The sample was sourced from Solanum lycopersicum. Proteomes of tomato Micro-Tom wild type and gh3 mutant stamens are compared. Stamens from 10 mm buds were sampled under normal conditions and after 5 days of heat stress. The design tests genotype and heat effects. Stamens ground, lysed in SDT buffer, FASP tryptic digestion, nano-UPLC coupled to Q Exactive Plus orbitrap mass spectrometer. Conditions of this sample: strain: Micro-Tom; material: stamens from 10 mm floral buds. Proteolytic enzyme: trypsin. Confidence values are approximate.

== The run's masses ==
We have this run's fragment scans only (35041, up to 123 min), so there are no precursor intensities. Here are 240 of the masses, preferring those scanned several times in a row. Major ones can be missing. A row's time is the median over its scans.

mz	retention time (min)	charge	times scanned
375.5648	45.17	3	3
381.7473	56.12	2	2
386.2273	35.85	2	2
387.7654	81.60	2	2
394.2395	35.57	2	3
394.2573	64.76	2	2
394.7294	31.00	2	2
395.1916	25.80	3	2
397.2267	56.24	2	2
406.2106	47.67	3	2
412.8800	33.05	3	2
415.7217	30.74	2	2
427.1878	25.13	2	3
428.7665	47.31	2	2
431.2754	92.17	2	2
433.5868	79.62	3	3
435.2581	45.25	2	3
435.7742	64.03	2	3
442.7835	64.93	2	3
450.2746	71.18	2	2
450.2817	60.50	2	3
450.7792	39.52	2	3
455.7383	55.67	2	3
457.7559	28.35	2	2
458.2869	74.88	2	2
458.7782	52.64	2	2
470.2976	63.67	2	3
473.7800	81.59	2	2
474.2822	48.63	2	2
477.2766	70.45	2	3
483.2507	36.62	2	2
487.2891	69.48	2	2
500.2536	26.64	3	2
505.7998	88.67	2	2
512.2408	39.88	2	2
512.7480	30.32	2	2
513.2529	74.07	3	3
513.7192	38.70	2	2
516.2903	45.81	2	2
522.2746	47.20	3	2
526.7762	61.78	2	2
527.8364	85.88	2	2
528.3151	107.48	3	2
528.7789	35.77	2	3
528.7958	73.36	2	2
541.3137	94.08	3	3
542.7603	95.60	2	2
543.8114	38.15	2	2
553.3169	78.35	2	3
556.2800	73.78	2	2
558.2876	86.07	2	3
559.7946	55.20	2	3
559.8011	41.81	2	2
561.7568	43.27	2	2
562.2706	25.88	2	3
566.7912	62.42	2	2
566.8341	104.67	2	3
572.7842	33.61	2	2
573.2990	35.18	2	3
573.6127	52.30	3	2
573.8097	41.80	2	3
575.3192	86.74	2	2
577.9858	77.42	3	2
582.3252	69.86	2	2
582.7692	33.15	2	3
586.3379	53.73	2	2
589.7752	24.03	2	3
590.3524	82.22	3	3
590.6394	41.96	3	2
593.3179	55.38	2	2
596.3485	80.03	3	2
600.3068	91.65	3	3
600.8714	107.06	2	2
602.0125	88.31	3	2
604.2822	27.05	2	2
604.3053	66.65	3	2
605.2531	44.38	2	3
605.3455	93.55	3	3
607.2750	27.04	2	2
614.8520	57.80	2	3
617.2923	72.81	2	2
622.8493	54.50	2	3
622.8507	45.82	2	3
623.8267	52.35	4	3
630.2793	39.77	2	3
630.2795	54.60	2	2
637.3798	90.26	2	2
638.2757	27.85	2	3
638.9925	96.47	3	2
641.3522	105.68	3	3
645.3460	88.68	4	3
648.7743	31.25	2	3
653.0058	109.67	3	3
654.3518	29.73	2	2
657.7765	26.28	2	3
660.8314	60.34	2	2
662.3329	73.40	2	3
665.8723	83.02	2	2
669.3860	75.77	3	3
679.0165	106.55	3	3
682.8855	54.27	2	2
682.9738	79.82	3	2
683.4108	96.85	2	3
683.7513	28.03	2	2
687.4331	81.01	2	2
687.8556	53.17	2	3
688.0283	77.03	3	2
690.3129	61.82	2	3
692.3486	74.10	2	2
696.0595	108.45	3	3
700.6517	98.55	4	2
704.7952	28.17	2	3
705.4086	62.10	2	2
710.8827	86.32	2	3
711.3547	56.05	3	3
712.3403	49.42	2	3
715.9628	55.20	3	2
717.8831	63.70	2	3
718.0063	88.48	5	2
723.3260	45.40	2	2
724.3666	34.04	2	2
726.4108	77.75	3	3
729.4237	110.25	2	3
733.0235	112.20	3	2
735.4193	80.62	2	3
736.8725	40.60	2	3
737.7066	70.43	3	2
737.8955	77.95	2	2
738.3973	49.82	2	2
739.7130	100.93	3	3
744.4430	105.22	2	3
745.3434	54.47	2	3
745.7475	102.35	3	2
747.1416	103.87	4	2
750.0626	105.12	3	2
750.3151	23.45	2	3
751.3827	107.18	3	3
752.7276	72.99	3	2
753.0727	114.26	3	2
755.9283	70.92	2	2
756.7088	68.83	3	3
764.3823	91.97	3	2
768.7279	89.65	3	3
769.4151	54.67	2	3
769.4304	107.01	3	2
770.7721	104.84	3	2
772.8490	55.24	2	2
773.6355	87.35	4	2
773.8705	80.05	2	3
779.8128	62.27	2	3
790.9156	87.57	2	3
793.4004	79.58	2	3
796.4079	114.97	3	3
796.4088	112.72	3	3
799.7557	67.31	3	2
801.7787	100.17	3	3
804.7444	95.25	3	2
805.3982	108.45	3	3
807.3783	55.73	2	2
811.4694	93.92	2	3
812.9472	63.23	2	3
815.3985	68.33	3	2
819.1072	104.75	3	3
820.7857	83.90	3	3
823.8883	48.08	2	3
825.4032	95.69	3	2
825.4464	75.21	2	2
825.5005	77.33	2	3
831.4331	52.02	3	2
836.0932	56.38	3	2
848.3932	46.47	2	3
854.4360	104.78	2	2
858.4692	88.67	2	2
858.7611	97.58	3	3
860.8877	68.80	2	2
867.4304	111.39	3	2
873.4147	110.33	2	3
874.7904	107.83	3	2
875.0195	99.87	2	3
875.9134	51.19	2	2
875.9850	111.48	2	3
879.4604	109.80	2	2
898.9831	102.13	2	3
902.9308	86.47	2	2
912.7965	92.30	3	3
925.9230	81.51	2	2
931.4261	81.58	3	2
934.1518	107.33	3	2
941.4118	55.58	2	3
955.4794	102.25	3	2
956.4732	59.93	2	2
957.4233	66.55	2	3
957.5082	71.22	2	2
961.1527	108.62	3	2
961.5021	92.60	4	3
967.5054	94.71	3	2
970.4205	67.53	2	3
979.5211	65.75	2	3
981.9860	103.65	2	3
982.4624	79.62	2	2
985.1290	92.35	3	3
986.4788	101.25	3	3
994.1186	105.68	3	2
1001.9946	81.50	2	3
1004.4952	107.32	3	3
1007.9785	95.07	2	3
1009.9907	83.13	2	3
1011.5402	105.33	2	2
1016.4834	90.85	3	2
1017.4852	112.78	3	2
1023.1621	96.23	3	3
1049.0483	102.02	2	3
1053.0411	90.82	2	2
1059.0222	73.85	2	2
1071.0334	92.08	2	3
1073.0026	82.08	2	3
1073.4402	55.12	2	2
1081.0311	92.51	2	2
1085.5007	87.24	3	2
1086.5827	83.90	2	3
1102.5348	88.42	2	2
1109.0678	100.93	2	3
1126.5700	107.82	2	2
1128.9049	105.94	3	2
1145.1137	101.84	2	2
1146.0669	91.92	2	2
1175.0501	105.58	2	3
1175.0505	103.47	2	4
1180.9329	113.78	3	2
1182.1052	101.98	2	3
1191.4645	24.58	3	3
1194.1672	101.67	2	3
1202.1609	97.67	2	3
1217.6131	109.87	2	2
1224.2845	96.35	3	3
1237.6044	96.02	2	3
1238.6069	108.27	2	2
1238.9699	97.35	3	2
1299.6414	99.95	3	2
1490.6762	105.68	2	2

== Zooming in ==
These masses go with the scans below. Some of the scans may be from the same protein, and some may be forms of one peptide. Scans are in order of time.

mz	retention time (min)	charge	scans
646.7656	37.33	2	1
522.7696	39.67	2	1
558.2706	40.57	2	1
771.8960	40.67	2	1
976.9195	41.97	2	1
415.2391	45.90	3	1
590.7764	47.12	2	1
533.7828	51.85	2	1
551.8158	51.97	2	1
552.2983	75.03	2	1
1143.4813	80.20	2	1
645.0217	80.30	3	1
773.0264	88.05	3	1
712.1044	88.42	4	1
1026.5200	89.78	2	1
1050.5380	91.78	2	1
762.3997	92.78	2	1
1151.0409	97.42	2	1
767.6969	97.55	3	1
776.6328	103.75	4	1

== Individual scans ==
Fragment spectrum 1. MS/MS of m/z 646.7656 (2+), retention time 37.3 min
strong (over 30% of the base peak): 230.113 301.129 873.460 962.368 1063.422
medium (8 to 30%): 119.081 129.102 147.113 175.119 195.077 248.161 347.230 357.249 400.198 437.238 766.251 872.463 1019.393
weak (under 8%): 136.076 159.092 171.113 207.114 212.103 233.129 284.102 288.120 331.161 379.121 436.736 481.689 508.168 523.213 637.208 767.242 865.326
Peptide candidates: no confident match

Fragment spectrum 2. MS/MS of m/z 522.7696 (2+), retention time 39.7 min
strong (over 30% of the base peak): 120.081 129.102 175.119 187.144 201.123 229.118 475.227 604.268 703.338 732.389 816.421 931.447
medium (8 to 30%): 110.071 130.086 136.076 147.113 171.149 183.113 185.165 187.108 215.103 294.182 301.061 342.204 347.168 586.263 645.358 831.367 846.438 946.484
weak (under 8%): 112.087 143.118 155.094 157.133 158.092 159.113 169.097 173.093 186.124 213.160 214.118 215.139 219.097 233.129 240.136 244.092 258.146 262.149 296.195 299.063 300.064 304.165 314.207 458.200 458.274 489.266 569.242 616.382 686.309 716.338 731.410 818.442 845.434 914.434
Peptide candidates:
- IDIVEQGDR (prob. 99%)
Annotation: 112.087 imm R-17 | 158.092 y1-17 | 175.119 y1 | 185.165 int. IV-28 | 201.123 a2 | 213.160 int. IV | 229.118 b2 | 314.207 a3 | 342.204 b3 | 347.168 y3 | 458.200 y4-17 | 475.227 y4 | 586.263 y5-18 | 604.268 y5 | 686.309 y6-17 | 703.338 y6 | 816.421 y7 | 931.447 y8
Apparently also in the isolation window: VDVSGVNVEK, 2+, precursor 523.28. Ions: 147.113 y1 | 215.103 b2 | 489.266 y4 | 645.358 y6 | 732.389 y7 | 946.484 y9

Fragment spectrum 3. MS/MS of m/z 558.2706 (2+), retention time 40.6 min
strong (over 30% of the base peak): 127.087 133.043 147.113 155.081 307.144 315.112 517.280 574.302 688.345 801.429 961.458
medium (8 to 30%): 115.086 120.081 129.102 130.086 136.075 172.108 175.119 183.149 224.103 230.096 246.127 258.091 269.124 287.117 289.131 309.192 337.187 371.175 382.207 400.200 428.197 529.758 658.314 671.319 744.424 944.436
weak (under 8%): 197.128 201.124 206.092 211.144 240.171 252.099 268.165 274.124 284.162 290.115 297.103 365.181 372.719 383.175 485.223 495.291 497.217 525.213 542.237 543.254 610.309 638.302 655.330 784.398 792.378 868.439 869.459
Peptide candidates:
- GPC[Carbamidomethyl]LNGPIC[Carbamidomethyl]K (prob. 99%)
Annotation: 127.087 a2 | 129.102 y1-18 | 130.086 y1-17 | 133.043 imm C(cam) | 147.113 y1 | 155.081 b2 | 183.149 int. PI-28 | 211.144 int. PI | 230.096 int. PC[Carbamidomethyl]-28 | 246.127 int. C[Carbamidomethyl]L-28 | 258.091 int. PC[Carbamidomethyl] | 268.165 int. GPI | 269.124 int. NGP | 274.124 int. C[Carbamidomethyl]L | 287.117 a3 | 289.131 y2-18 | 290.115 y2-17 | 297.103 b3-18 | 307.144 y2 | 315.112 b3 | 371.175 int. PC[Carbamidomethyl]L | 382.207 int. LNGP | 400.200 a4 | 428.197 b4 | 517.280 y4 | 525.213 b5-17 | 529.758 y9^2 | 542.237 b5 | 574.302 y5 | 671.319 y6-17 | 688.345 y6 | 784.398 y7-17 | 792.378 b8-17 | 801.429 y7 | 944.436 y8-17 | 961.458 y8

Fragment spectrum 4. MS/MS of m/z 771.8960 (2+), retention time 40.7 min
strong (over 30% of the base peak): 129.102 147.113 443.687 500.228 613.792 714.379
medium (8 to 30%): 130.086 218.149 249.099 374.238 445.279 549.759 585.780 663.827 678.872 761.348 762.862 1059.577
Peptide candidates: unassigned

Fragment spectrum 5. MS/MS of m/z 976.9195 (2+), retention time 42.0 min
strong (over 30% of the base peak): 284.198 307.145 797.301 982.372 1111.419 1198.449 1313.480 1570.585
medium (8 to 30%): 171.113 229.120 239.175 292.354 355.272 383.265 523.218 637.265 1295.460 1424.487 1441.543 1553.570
Peptide candidates:
- LGLVEQDSEGQC[Carbamidomethyl]NSEC[Carbamidomethyl]K (prob. 99%)
Annotation: 171.113 b2 | 229.120 int. VE | 284.198 b3 | 307.145 y2 | 355.272 a4 | 383.265 b4 | 523.218 y4 | 637.265 y5 | 797.301 y6 | 982.372 y8 | 1111.419 y9 | 1198.449 y10 | 1295.460 y11-18 | 1313.480 y11 | 1441.543 y12 | 1553.570 y13-17 | 1570.585 y13

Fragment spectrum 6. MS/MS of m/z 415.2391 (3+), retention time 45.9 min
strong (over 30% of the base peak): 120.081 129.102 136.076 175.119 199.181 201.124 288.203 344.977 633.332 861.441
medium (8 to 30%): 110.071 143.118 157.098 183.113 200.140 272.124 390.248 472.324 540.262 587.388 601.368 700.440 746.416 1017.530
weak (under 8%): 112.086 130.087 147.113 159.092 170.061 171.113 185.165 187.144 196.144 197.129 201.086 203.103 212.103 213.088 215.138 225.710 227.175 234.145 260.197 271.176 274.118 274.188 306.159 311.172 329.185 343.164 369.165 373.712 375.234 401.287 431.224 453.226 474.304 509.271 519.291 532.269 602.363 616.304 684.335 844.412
Peptide candidates:
- IIGVDINESKR (prob. 99%)
Annotation: 112.086 imm R-17 | 175.119 y1 | 199.181 a2 | 227.175 b2 | 272.124 int. GVD | 343.164 int. DIN | 373.712 y6^2 | 390.248 y3 | 431.224 y7^2 | 509.271 y9^2 | 519.291 y4 | 616.304 y5-17 | 633.332 y5 | 746.416 y6 | 844.412 y7-17 | 861.441 y7 | 1017.530 y9

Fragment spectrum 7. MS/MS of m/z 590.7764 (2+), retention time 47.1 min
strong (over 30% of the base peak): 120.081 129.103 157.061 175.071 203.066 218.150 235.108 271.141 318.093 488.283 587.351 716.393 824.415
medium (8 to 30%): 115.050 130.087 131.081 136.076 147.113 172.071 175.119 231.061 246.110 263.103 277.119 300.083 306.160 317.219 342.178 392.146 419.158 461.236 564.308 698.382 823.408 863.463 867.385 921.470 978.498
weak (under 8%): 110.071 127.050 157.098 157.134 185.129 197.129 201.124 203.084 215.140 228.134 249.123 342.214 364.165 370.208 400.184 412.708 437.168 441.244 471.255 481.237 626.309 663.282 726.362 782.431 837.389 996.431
Peptide candidates:
- SDDFEVGNVAK (prob. 99%)
Annotation: 120.081 imm F | 129.103 y1-18 | 130.087 y1-17 | 147.113 y1 | 157.098 int. VG | 172.071 int. GN | 175.071 a2 | 201.124 y2-17 | 203.066 b2 | 218.150 y2 | 231.061 int. DD | 235.108 int. DF-28 | 249.123 int. FE-28 | 263.103 int. DF | 271.141 int. VGN | 277.119 int. FE | 300.083 b3-18 | 317.219 y3 | 318.093 b3 | 342.178 int. GNVA | 370.208 int. VGNV | 392.146 int. DFE | 400.184 int. EVGN | 471.255 y5-17 | 481.237 y9-17^2 | 488.283 y5 | 587.351 y6 | 698.382 y7-18 | 716.393 y7 | 863.463 y8 | 978.498 y9

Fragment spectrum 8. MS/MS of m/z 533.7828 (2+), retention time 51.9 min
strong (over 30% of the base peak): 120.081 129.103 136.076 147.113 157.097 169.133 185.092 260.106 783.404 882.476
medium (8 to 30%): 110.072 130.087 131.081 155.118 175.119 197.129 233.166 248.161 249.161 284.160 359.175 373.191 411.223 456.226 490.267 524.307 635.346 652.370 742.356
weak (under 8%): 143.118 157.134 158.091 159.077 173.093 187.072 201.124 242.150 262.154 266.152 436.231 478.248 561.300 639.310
Peptide candidates:
- SPVMQLYTK (prob. 99%)
Annotation: 129.103 y1-18 | 130.087 y1-17 | 136.076 imm Y | 147.113 y1 | 157.097 a2 | 169.133 int. PV-28 | 185.092 b2 | 197.129 int. PV | 242.150 int. QL | 248.161 y2 | 260.106 int. MQ | 266.152 b3-18 | 284.160 b3 | 359.175 int. VMQ | 373.191 int. MQL | 411.223 y3 | 456.226 int. PVMQ | 490.267 y8^2 | 524.307 y4 | 635.346 y5-17 | 639.310 b6-17 | 652.370 y5 | 783.404 y6 | 882.476 y7

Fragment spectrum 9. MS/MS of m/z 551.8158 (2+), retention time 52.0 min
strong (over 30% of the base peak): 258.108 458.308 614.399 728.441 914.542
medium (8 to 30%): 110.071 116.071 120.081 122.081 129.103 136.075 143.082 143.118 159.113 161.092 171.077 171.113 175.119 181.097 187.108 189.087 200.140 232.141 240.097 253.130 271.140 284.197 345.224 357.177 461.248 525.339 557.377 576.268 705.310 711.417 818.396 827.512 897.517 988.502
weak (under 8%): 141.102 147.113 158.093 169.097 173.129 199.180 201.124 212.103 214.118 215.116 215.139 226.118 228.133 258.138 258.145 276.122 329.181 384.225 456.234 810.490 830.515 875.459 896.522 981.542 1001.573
Peptide candidates:
- TSSVNGVLLGR (prob. 99%)
Annotation: 158.093 y1-17 | 159.113 int. SV-28 | 161.092 a2 | 169.097 int. SV-18 | 171.077 b2-18 | 175.119 y1 | 187.108 int. SV | 189.087 b2 | 214.118 int. VN | 215.116 y2-17 | 232.141 y2 | 258.108 b3-18 | 271.140 int. VNG | 276.122 b3 | 345.224 y3 | 357.177 b4-18 | 384.225 int. NGVL | 458.308 y4 | 557.377 y5 | 614.399 y6 | 711.417 y7-17 | 728.441 y7 | 810.490 y8-17 | 827.512 y8 | 897.517 y9-17 | 914.542 y9 | 1001.573 y10
Apparently also in the isolation window: LGIIEDATNR, 2+, precursor 551.30. Ions: 171.113 b2 | 284.197 b3 | 461.248 y4 | 818.396 y7 | 988.502 y9

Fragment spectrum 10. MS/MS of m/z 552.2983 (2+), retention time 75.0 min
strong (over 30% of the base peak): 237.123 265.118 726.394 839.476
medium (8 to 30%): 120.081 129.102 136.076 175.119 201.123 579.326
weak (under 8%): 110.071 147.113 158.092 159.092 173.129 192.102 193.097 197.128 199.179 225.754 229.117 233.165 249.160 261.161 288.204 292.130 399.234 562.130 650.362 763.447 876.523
Peptide candidates:
- TYLFYQLR (prob. 99%)
Annotation: 120.081 imm F | 136.076 imm Y | 158.092 y1-17 | 175.119 y1 | 233.165 int. LF-28 | 237.123 a2 | 261.161 int. LF | 265.118 b2 | 288.204 y2 | 292.130 int. YQ | 399.234 y3-17 | 579.326 y4 | 726.394 y5 | 839.476 y6

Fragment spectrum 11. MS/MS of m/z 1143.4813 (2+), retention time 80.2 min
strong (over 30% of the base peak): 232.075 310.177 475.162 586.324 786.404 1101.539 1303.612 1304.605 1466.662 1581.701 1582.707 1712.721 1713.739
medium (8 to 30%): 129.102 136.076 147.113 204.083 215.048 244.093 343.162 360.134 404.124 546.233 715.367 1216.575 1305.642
Peptide candidates:
- AC[Carbamidomethyl]QDVMDYSDTDVAEYLYK (prob. 99%)
Annotation: 129.102 y1-18 | 136.076 imm Y | 147.113 y1 | 204.083 a2 | 232.075 b2 | 244.093 int. QD | 310.177 y2 | 343.162 int. QDV | 360.134 b3 | 404.124 int. C[Carbamidomethyl]QD | 475.162 b4 | 586.324 y4 | 715.367 y5 | 786.404 y6 | 1101.539 y9 | 1216.575 y10 | 1303.612 y11 | 1304.605 y11+i | 1466.662 y12 | 1581.701 y13 | 1582.707 y13+i

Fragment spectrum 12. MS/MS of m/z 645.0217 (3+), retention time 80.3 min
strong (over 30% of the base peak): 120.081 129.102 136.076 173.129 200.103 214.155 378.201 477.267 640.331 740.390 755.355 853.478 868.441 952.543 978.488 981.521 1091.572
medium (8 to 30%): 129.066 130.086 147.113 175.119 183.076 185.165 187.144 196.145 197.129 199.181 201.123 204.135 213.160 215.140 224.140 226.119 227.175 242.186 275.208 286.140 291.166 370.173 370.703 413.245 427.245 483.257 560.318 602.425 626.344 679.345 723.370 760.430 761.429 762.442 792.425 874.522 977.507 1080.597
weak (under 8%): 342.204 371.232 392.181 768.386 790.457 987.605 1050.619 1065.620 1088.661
Peptide candidates:
- IKEPSANIVLLDYVSSGK (prob. 90%)
Annotation: 129.102 y1-18 | 130.086 y1-17 | 136.076 imm Y | 147.113 y1 | 185.165 int. IV-28 | 199.181 int. LL-28 | 204.135 y2 | 213.160 int. IV | 227.175 int. LL | 242.186 b2 | 291.166 y3 | 342.204 int. LLD | 370.173 int. PSAN | 370.703 b7^2 | 371.232 b3 | 378.201 y4 | 392.181 int. LDY | 427.245 b8^2 | 477.267 y5 | 483.257 int. PSANI | 626.344 b6 | 640.331 y6 | 723.370 b7-17 | 740.390 b7 | 755.355 y7 | 853.478 b8 | 868.441 y8 | 952.543 b9 | 981.521 y9 | 1065.620 b10 | 1080.597 y10
Apparently also in the isolation window: AQLGEIFELDR, 2+, precursor 645.84. Ions: 175.119 y1 | 200.103 b2 | 679.345 y5 | 792.425 y6 | 978.488 y8 | 1091.572 y9

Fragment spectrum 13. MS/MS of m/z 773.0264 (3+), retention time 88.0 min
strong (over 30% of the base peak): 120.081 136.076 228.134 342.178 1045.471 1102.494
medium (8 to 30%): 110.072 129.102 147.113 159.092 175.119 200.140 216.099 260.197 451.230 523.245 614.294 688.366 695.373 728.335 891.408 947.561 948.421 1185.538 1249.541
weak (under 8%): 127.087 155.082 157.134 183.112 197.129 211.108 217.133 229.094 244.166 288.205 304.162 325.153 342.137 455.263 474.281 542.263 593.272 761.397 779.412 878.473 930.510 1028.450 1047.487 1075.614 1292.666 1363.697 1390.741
Peptide candidates:
- INNLEAWGGLM[Oxidation]GPGYNYFER (prob. 99%)
Annotation: 120.081 imm F | 127.087 int. GP-28 | 136.076 imm Y | 155.082 int. GP | 159.092 imm W | 175.119 y1 | 200.140 a2 | 211.108 b2-17 | 228.134 b2 | 229.094 int. NN | 304.162 y2 | 325.153 b3-17 | 342.178 b3 | 451.230 y3 | 455.263 b4 | 523.245 y8^2 | 614.294 y4 | 728.335 y5 | 891.408 y6 | 948.421 y7 | 1028.450 y8-17 | 1045.471 y8 | 1102.494 y9 | 1185.538 y10-64 | 1249.541 y10

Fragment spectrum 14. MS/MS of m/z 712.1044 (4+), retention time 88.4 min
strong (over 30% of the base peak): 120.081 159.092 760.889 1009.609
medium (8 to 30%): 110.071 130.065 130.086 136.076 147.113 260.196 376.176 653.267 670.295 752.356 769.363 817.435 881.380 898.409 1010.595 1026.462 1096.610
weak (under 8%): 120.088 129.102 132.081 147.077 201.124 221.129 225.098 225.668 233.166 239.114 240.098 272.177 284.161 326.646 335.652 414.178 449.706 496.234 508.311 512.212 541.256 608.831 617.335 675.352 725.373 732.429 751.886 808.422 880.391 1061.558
Peptide candidates:
- QQHFEVEQWIATDHSPYQLTFIK (prob. 99%)
Annotation: 110.071 imm H | 120.081 imm F | 129.102 y1-18 | 130.086 y1-17 | 136.076 imm Y | 147.113 y1 | 159.092 imm W | 225.098 int. HS | 239.114 b2-18 | 240.098 b2-17 | 260.196 y2 | 326.646 b5-18^2 | 335.652 b5^2 | 376.176 b3-18 | 414.178 int. HFE | 449.706 b7^2 | 508.311 y4 | 541.256 b4 | 608.831 y10-17^2 | 617.335 y10^2 | 653.267 b5-17 | 670.295 b5 | 725.373 y12^2 | 732.429 y6-17 | 751.886 y13-18^2 | 760.889 y13^2 | 769.363 b6 | 808.422 y14-18^2 | 817.435 y14^2 | 880.391 b7-18 | 881.380 b7-17 | 898.409 b7 | 1026.462 b8 | 1096.610 y9

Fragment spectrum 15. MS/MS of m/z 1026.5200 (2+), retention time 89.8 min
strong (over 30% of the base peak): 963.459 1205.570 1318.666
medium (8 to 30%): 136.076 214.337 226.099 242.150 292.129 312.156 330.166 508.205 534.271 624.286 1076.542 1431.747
Peptide candidates:
- ISEYQIIEISENVC[Carbamidomethyl]NLK (prob. 90%)
Annotation: 136.076 imm Y | 242.150 int. QI | 292.129 int. YQ | 312.156 b3-18 | 330.166 b3 | 508.205 int. SEYQ | 534.271 y4 | 963.459 y8 | 1076.542 y9 | 1318.666 y11 | 1431.747 y12

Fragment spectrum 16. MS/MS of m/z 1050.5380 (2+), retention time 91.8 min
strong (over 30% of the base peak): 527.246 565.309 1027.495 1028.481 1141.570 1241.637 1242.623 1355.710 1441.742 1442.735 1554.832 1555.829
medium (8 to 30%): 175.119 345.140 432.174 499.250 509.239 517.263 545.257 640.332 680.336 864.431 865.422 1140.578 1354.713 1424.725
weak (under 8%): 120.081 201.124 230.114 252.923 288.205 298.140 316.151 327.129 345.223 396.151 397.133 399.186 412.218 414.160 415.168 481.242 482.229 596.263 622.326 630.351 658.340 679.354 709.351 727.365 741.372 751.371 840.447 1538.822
Peptide candidates:
- AGTDSIISLTLYNAN[Deamidated]GYGIR (prob. 95%)
Annotation: 175.119 y1 | 201.124 int. SI | 230.114 b3 | 288.205 y2 | 298.140 int. DSI-18 | 316.151 int. DSI | 327.129 b4-18 | 345.140 b4 | 345.223 y3 | 414.160 b5-18 | 432.174 b5 | 517.263 a6 | 527.246 b6-18 | 545.257 b6 | 565.309 y5 | 630.351 a7 | 640.332 b7-18 | 658.340 b7 | 680.336 y6 | 727.365 b8-18 | 751.371 y7 | 840.447 b9-18 | 865.422 y8 | 1028.481 y9 | 1141.570 y10 | 1242.623 y11 | 1355.710 y12 | 1424.725 y13-18 | 1442.735 y13 | 1555.829 y14

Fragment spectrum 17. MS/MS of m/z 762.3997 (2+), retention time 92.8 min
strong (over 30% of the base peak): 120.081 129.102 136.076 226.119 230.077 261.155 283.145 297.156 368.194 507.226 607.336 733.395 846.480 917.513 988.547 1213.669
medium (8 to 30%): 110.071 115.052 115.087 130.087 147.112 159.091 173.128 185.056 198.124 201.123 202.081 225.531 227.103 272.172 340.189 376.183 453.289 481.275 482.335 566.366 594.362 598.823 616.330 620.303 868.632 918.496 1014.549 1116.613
Peptide candidates:
- YFPQAALLLMDNK (prob. 99%)
Annotation: 120.081 imm F | 129.102 y1-18 | 130.087 y1-17 | 136.076 imm Y | 147.112 y1 | 198.124 int. PQ-28 | 202.081 int. DN-28 | 226.119 int. PQ | 230.077 int. DN | 261.155 y2 | 283.145 a2 | 297.156 int. PQA | 368.194 int. PQAA | 376.183 y3 | 481.275 int. PQAAL | 507.226 y4 | 594.362 int. PQAALL | 598.823 y11-17^2 | 607.336 y11^2 | 620.303 y5 | 733.395 y6 | 846.480 y7 | 917.513 y8 | 988.547 y9 | 1116.613 y10 | 1213.669 y11

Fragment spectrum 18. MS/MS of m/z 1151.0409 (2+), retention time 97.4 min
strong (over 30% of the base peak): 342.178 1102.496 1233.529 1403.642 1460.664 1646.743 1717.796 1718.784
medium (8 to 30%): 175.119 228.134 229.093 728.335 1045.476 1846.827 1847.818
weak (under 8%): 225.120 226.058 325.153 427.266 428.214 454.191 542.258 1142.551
Compared with scan 13, this peptide measures about 15.99 Da lighter. Shared peaks include that scan's b2, b3, y1, y5, y8 and y9. Shifted by that mass: that scan's y10 to 1233.529.
Peptide candidates:
- INNLEAWGGLMGPGYNYFER (prob. 99%)
Annotation: 175.119 y1 | 228.134 b2 | 229.093 int. NN | 325.153 b3-17 | 342.178 b3 | 428.214 int. NLEA | 728.335 y5 | 1045.476 y8 | 1102.496 y9 | 1233.529 y10 | 1403.642 y12 | 1460.664 y13 | 1646.743 y14 | 1717.796 y15 | 1718.784 y15+i | 1846.827 y16 | 1847.818 y16+i

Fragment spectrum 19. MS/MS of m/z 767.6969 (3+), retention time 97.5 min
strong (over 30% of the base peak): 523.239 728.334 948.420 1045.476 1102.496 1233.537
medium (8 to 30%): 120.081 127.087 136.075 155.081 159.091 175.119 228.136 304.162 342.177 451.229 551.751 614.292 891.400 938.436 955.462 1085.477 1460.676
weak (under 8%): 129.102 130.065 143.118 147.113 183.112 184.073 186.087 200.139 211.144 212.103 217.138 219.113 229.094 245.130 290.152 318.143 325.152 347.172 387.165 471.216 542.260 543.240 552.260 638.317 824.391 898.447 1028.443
The same neutral mass as scan 18, at another charge and at about the same time. The peaks in common include that scan's b2, b3, y1, y5, y8, y9, y10 and y13.
Peptide candidates:
- INNLEAWGGLMGPGYNYFER (prob. 99%)
Annotation: 120.081 imm F | 127.087 int. GP-28 | 136.075 imm Y | 155.081 int. GP | 159.091 imm W | 175.119 y1 | 200.139 a2 | 212.103 int. GPG | 217.138 int. LM-28 | 228.136 b2 | 229.094 int. NN | 245.130 int. LM | 304.162 y2 | 318.143 int. PGY | 325.152 b3-17 | 342.177 b3 | 387.165 int. EAW | 451.229 y3 | 471.216 int. NNLE | 523.239 y8^2 | 543.240 y9-17^2 | 551.751 y9^2 | 614.292 y4 | 638.317 b6-17 | 728.334 y5 | 824.391 b7-17 | 891.400 y6 | 898.447 b8 | 938.436 b9-17 | 948.420 y7 | 955.462 b9 | 1028.443 y8-17 | 1045.476 y8 | 1085.477 y9-17 | 1102.496 y9 | 1233.537 y10 | 1460.676 y13

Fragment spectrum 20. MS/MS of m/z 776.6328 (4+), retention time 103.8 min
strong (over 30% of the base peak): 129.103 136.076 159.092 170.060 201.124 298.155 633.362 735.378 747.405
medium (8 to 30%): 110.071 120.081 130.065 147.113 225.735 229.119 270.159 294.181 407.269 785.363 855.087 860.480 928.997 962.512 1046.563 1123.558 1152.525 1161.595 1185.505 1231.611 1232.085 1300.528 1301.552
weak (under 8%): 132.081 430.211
Peptide candidates:
- WKDIVDFDDHLDDISKDWLNPELFK (prob. 90%)
Annotation: 110.071 imm H | 120.081 imm F | 129.103 y1-18 | 147.113 y1 | 159.092 imm W | 201.124 int. IS | 229.119 int. DI | 294.181 y2 | 298.155 b2-17 | 407.269 y3 | 430.211 b3 | 633.362 y5 | 747.405 y6 | 1046.563 y8 | 1161.595 y9

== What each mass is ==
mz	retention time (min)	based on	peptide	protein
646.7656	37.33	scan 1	unknown	-
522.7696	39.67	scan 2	IDIVEQGDR	AT4G29520-like protein (A0A097PSU3)
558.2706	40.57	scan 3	GPC[Carbamidomethyl]LNGPIC[Carbamidomethyl]K	PLAT domain-containing protein (A0A3Q7G5R7)
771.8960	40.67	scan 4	unknown	-
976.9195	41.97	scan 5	LGLVEQDSEGQC[Carbamidomethyl]NSEC[Carbamidomethyl]K	AT4G29520-like protein (A0A097PSU3)
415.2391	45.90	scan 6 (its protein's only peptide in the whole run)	IIGVDINESKR	Enoyl reductase (ER) domain-containing protein (A0A3Q7FGN3) (rests on one peptide)
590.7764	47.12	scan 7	SDDFEVGNVAK	MPN domain-containing protein (A0A3Q7H4R2)
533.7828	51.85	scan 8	SPVMQLYTK	MPN domain-containing protein (A0A3Q7H4R2)
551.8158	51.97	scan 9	TSSVNGVLLGR	MPN domain-containing protein (A0A3Q7H4R2)
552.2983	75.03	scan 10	TYLFYQLR	Signal recognition particle receptor subunit beta (A0A3Q7FPD8)
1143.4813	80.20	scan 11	AC[Carbamidomethyl]QDVMDYSDTDVAEYLYK	AT4G29520-like protein (A0A097PSU3)
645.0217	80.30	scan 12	IKEPSANIVLLDYVSSGK	MPN domain-containing protein (A0A3Q7H4R2)
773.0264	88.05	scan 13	INNLEAWGGLM[Oxidation]GPGYNYFER	PLAT domain-containing protein (A0A3Q7G5R7)
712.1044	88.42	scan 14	QQHFEVEQWIATDHSPYQLTFIK	PLAT domain-containing protein (A0A3Q7G5R7)
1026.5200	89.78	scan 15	ISEYQIIEISENVC[Carbamidomethyl]NLK	AT4G29520-like protein (A0A097PSU3)
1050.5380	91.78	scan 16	AGTDSIISLTLYNAN[Deamidated]GYGIR	PLAT domain-containing protein (A0A3Q7G5R7)
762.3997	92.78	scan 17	YFPQAALLLMDNK	MPN domain-containing protein (A0A3Q7H4R2)
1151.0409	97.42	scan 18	INNLEAWGGLMGPGYNYFER	PLAT domain-containing protein (A0A3Q7G5R7)
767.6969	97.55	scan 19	INNLEAWGGLMGPGYNYFER	PLAT domain-containing protein (A0A3Q7G5R7)
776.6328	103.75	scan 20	WKDIVDFDDHLDDISKDWLNPELFK	MPN domain-containing protein (A0A3Q7H4R2)

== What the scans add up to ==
- Scans 2, 5, 11 and 15: 4 peptides of AT4G29520-like protein (A0A097PSU3). These scans cover residues 34-50, 60-85 and 90-108 of its 168 residues.
- Scans 3, 13, 14, 16, 18 and 19: 4 peptides of PLAT domain-containing protein (LOC101262509, A0A3Q7G5R7). These scans cover residues 47-86, 96-105 and 137-159 of its 214 residues.
- Scans 7, 8, 9, 12, 17 and 20: 6 peptides of MPN domain-containing protein (LOC101268196, A0A3Q7H4R2). These scans cover residues 26-36, 91-101, 110-122, 135-143 and 162-204 of its 204 residues.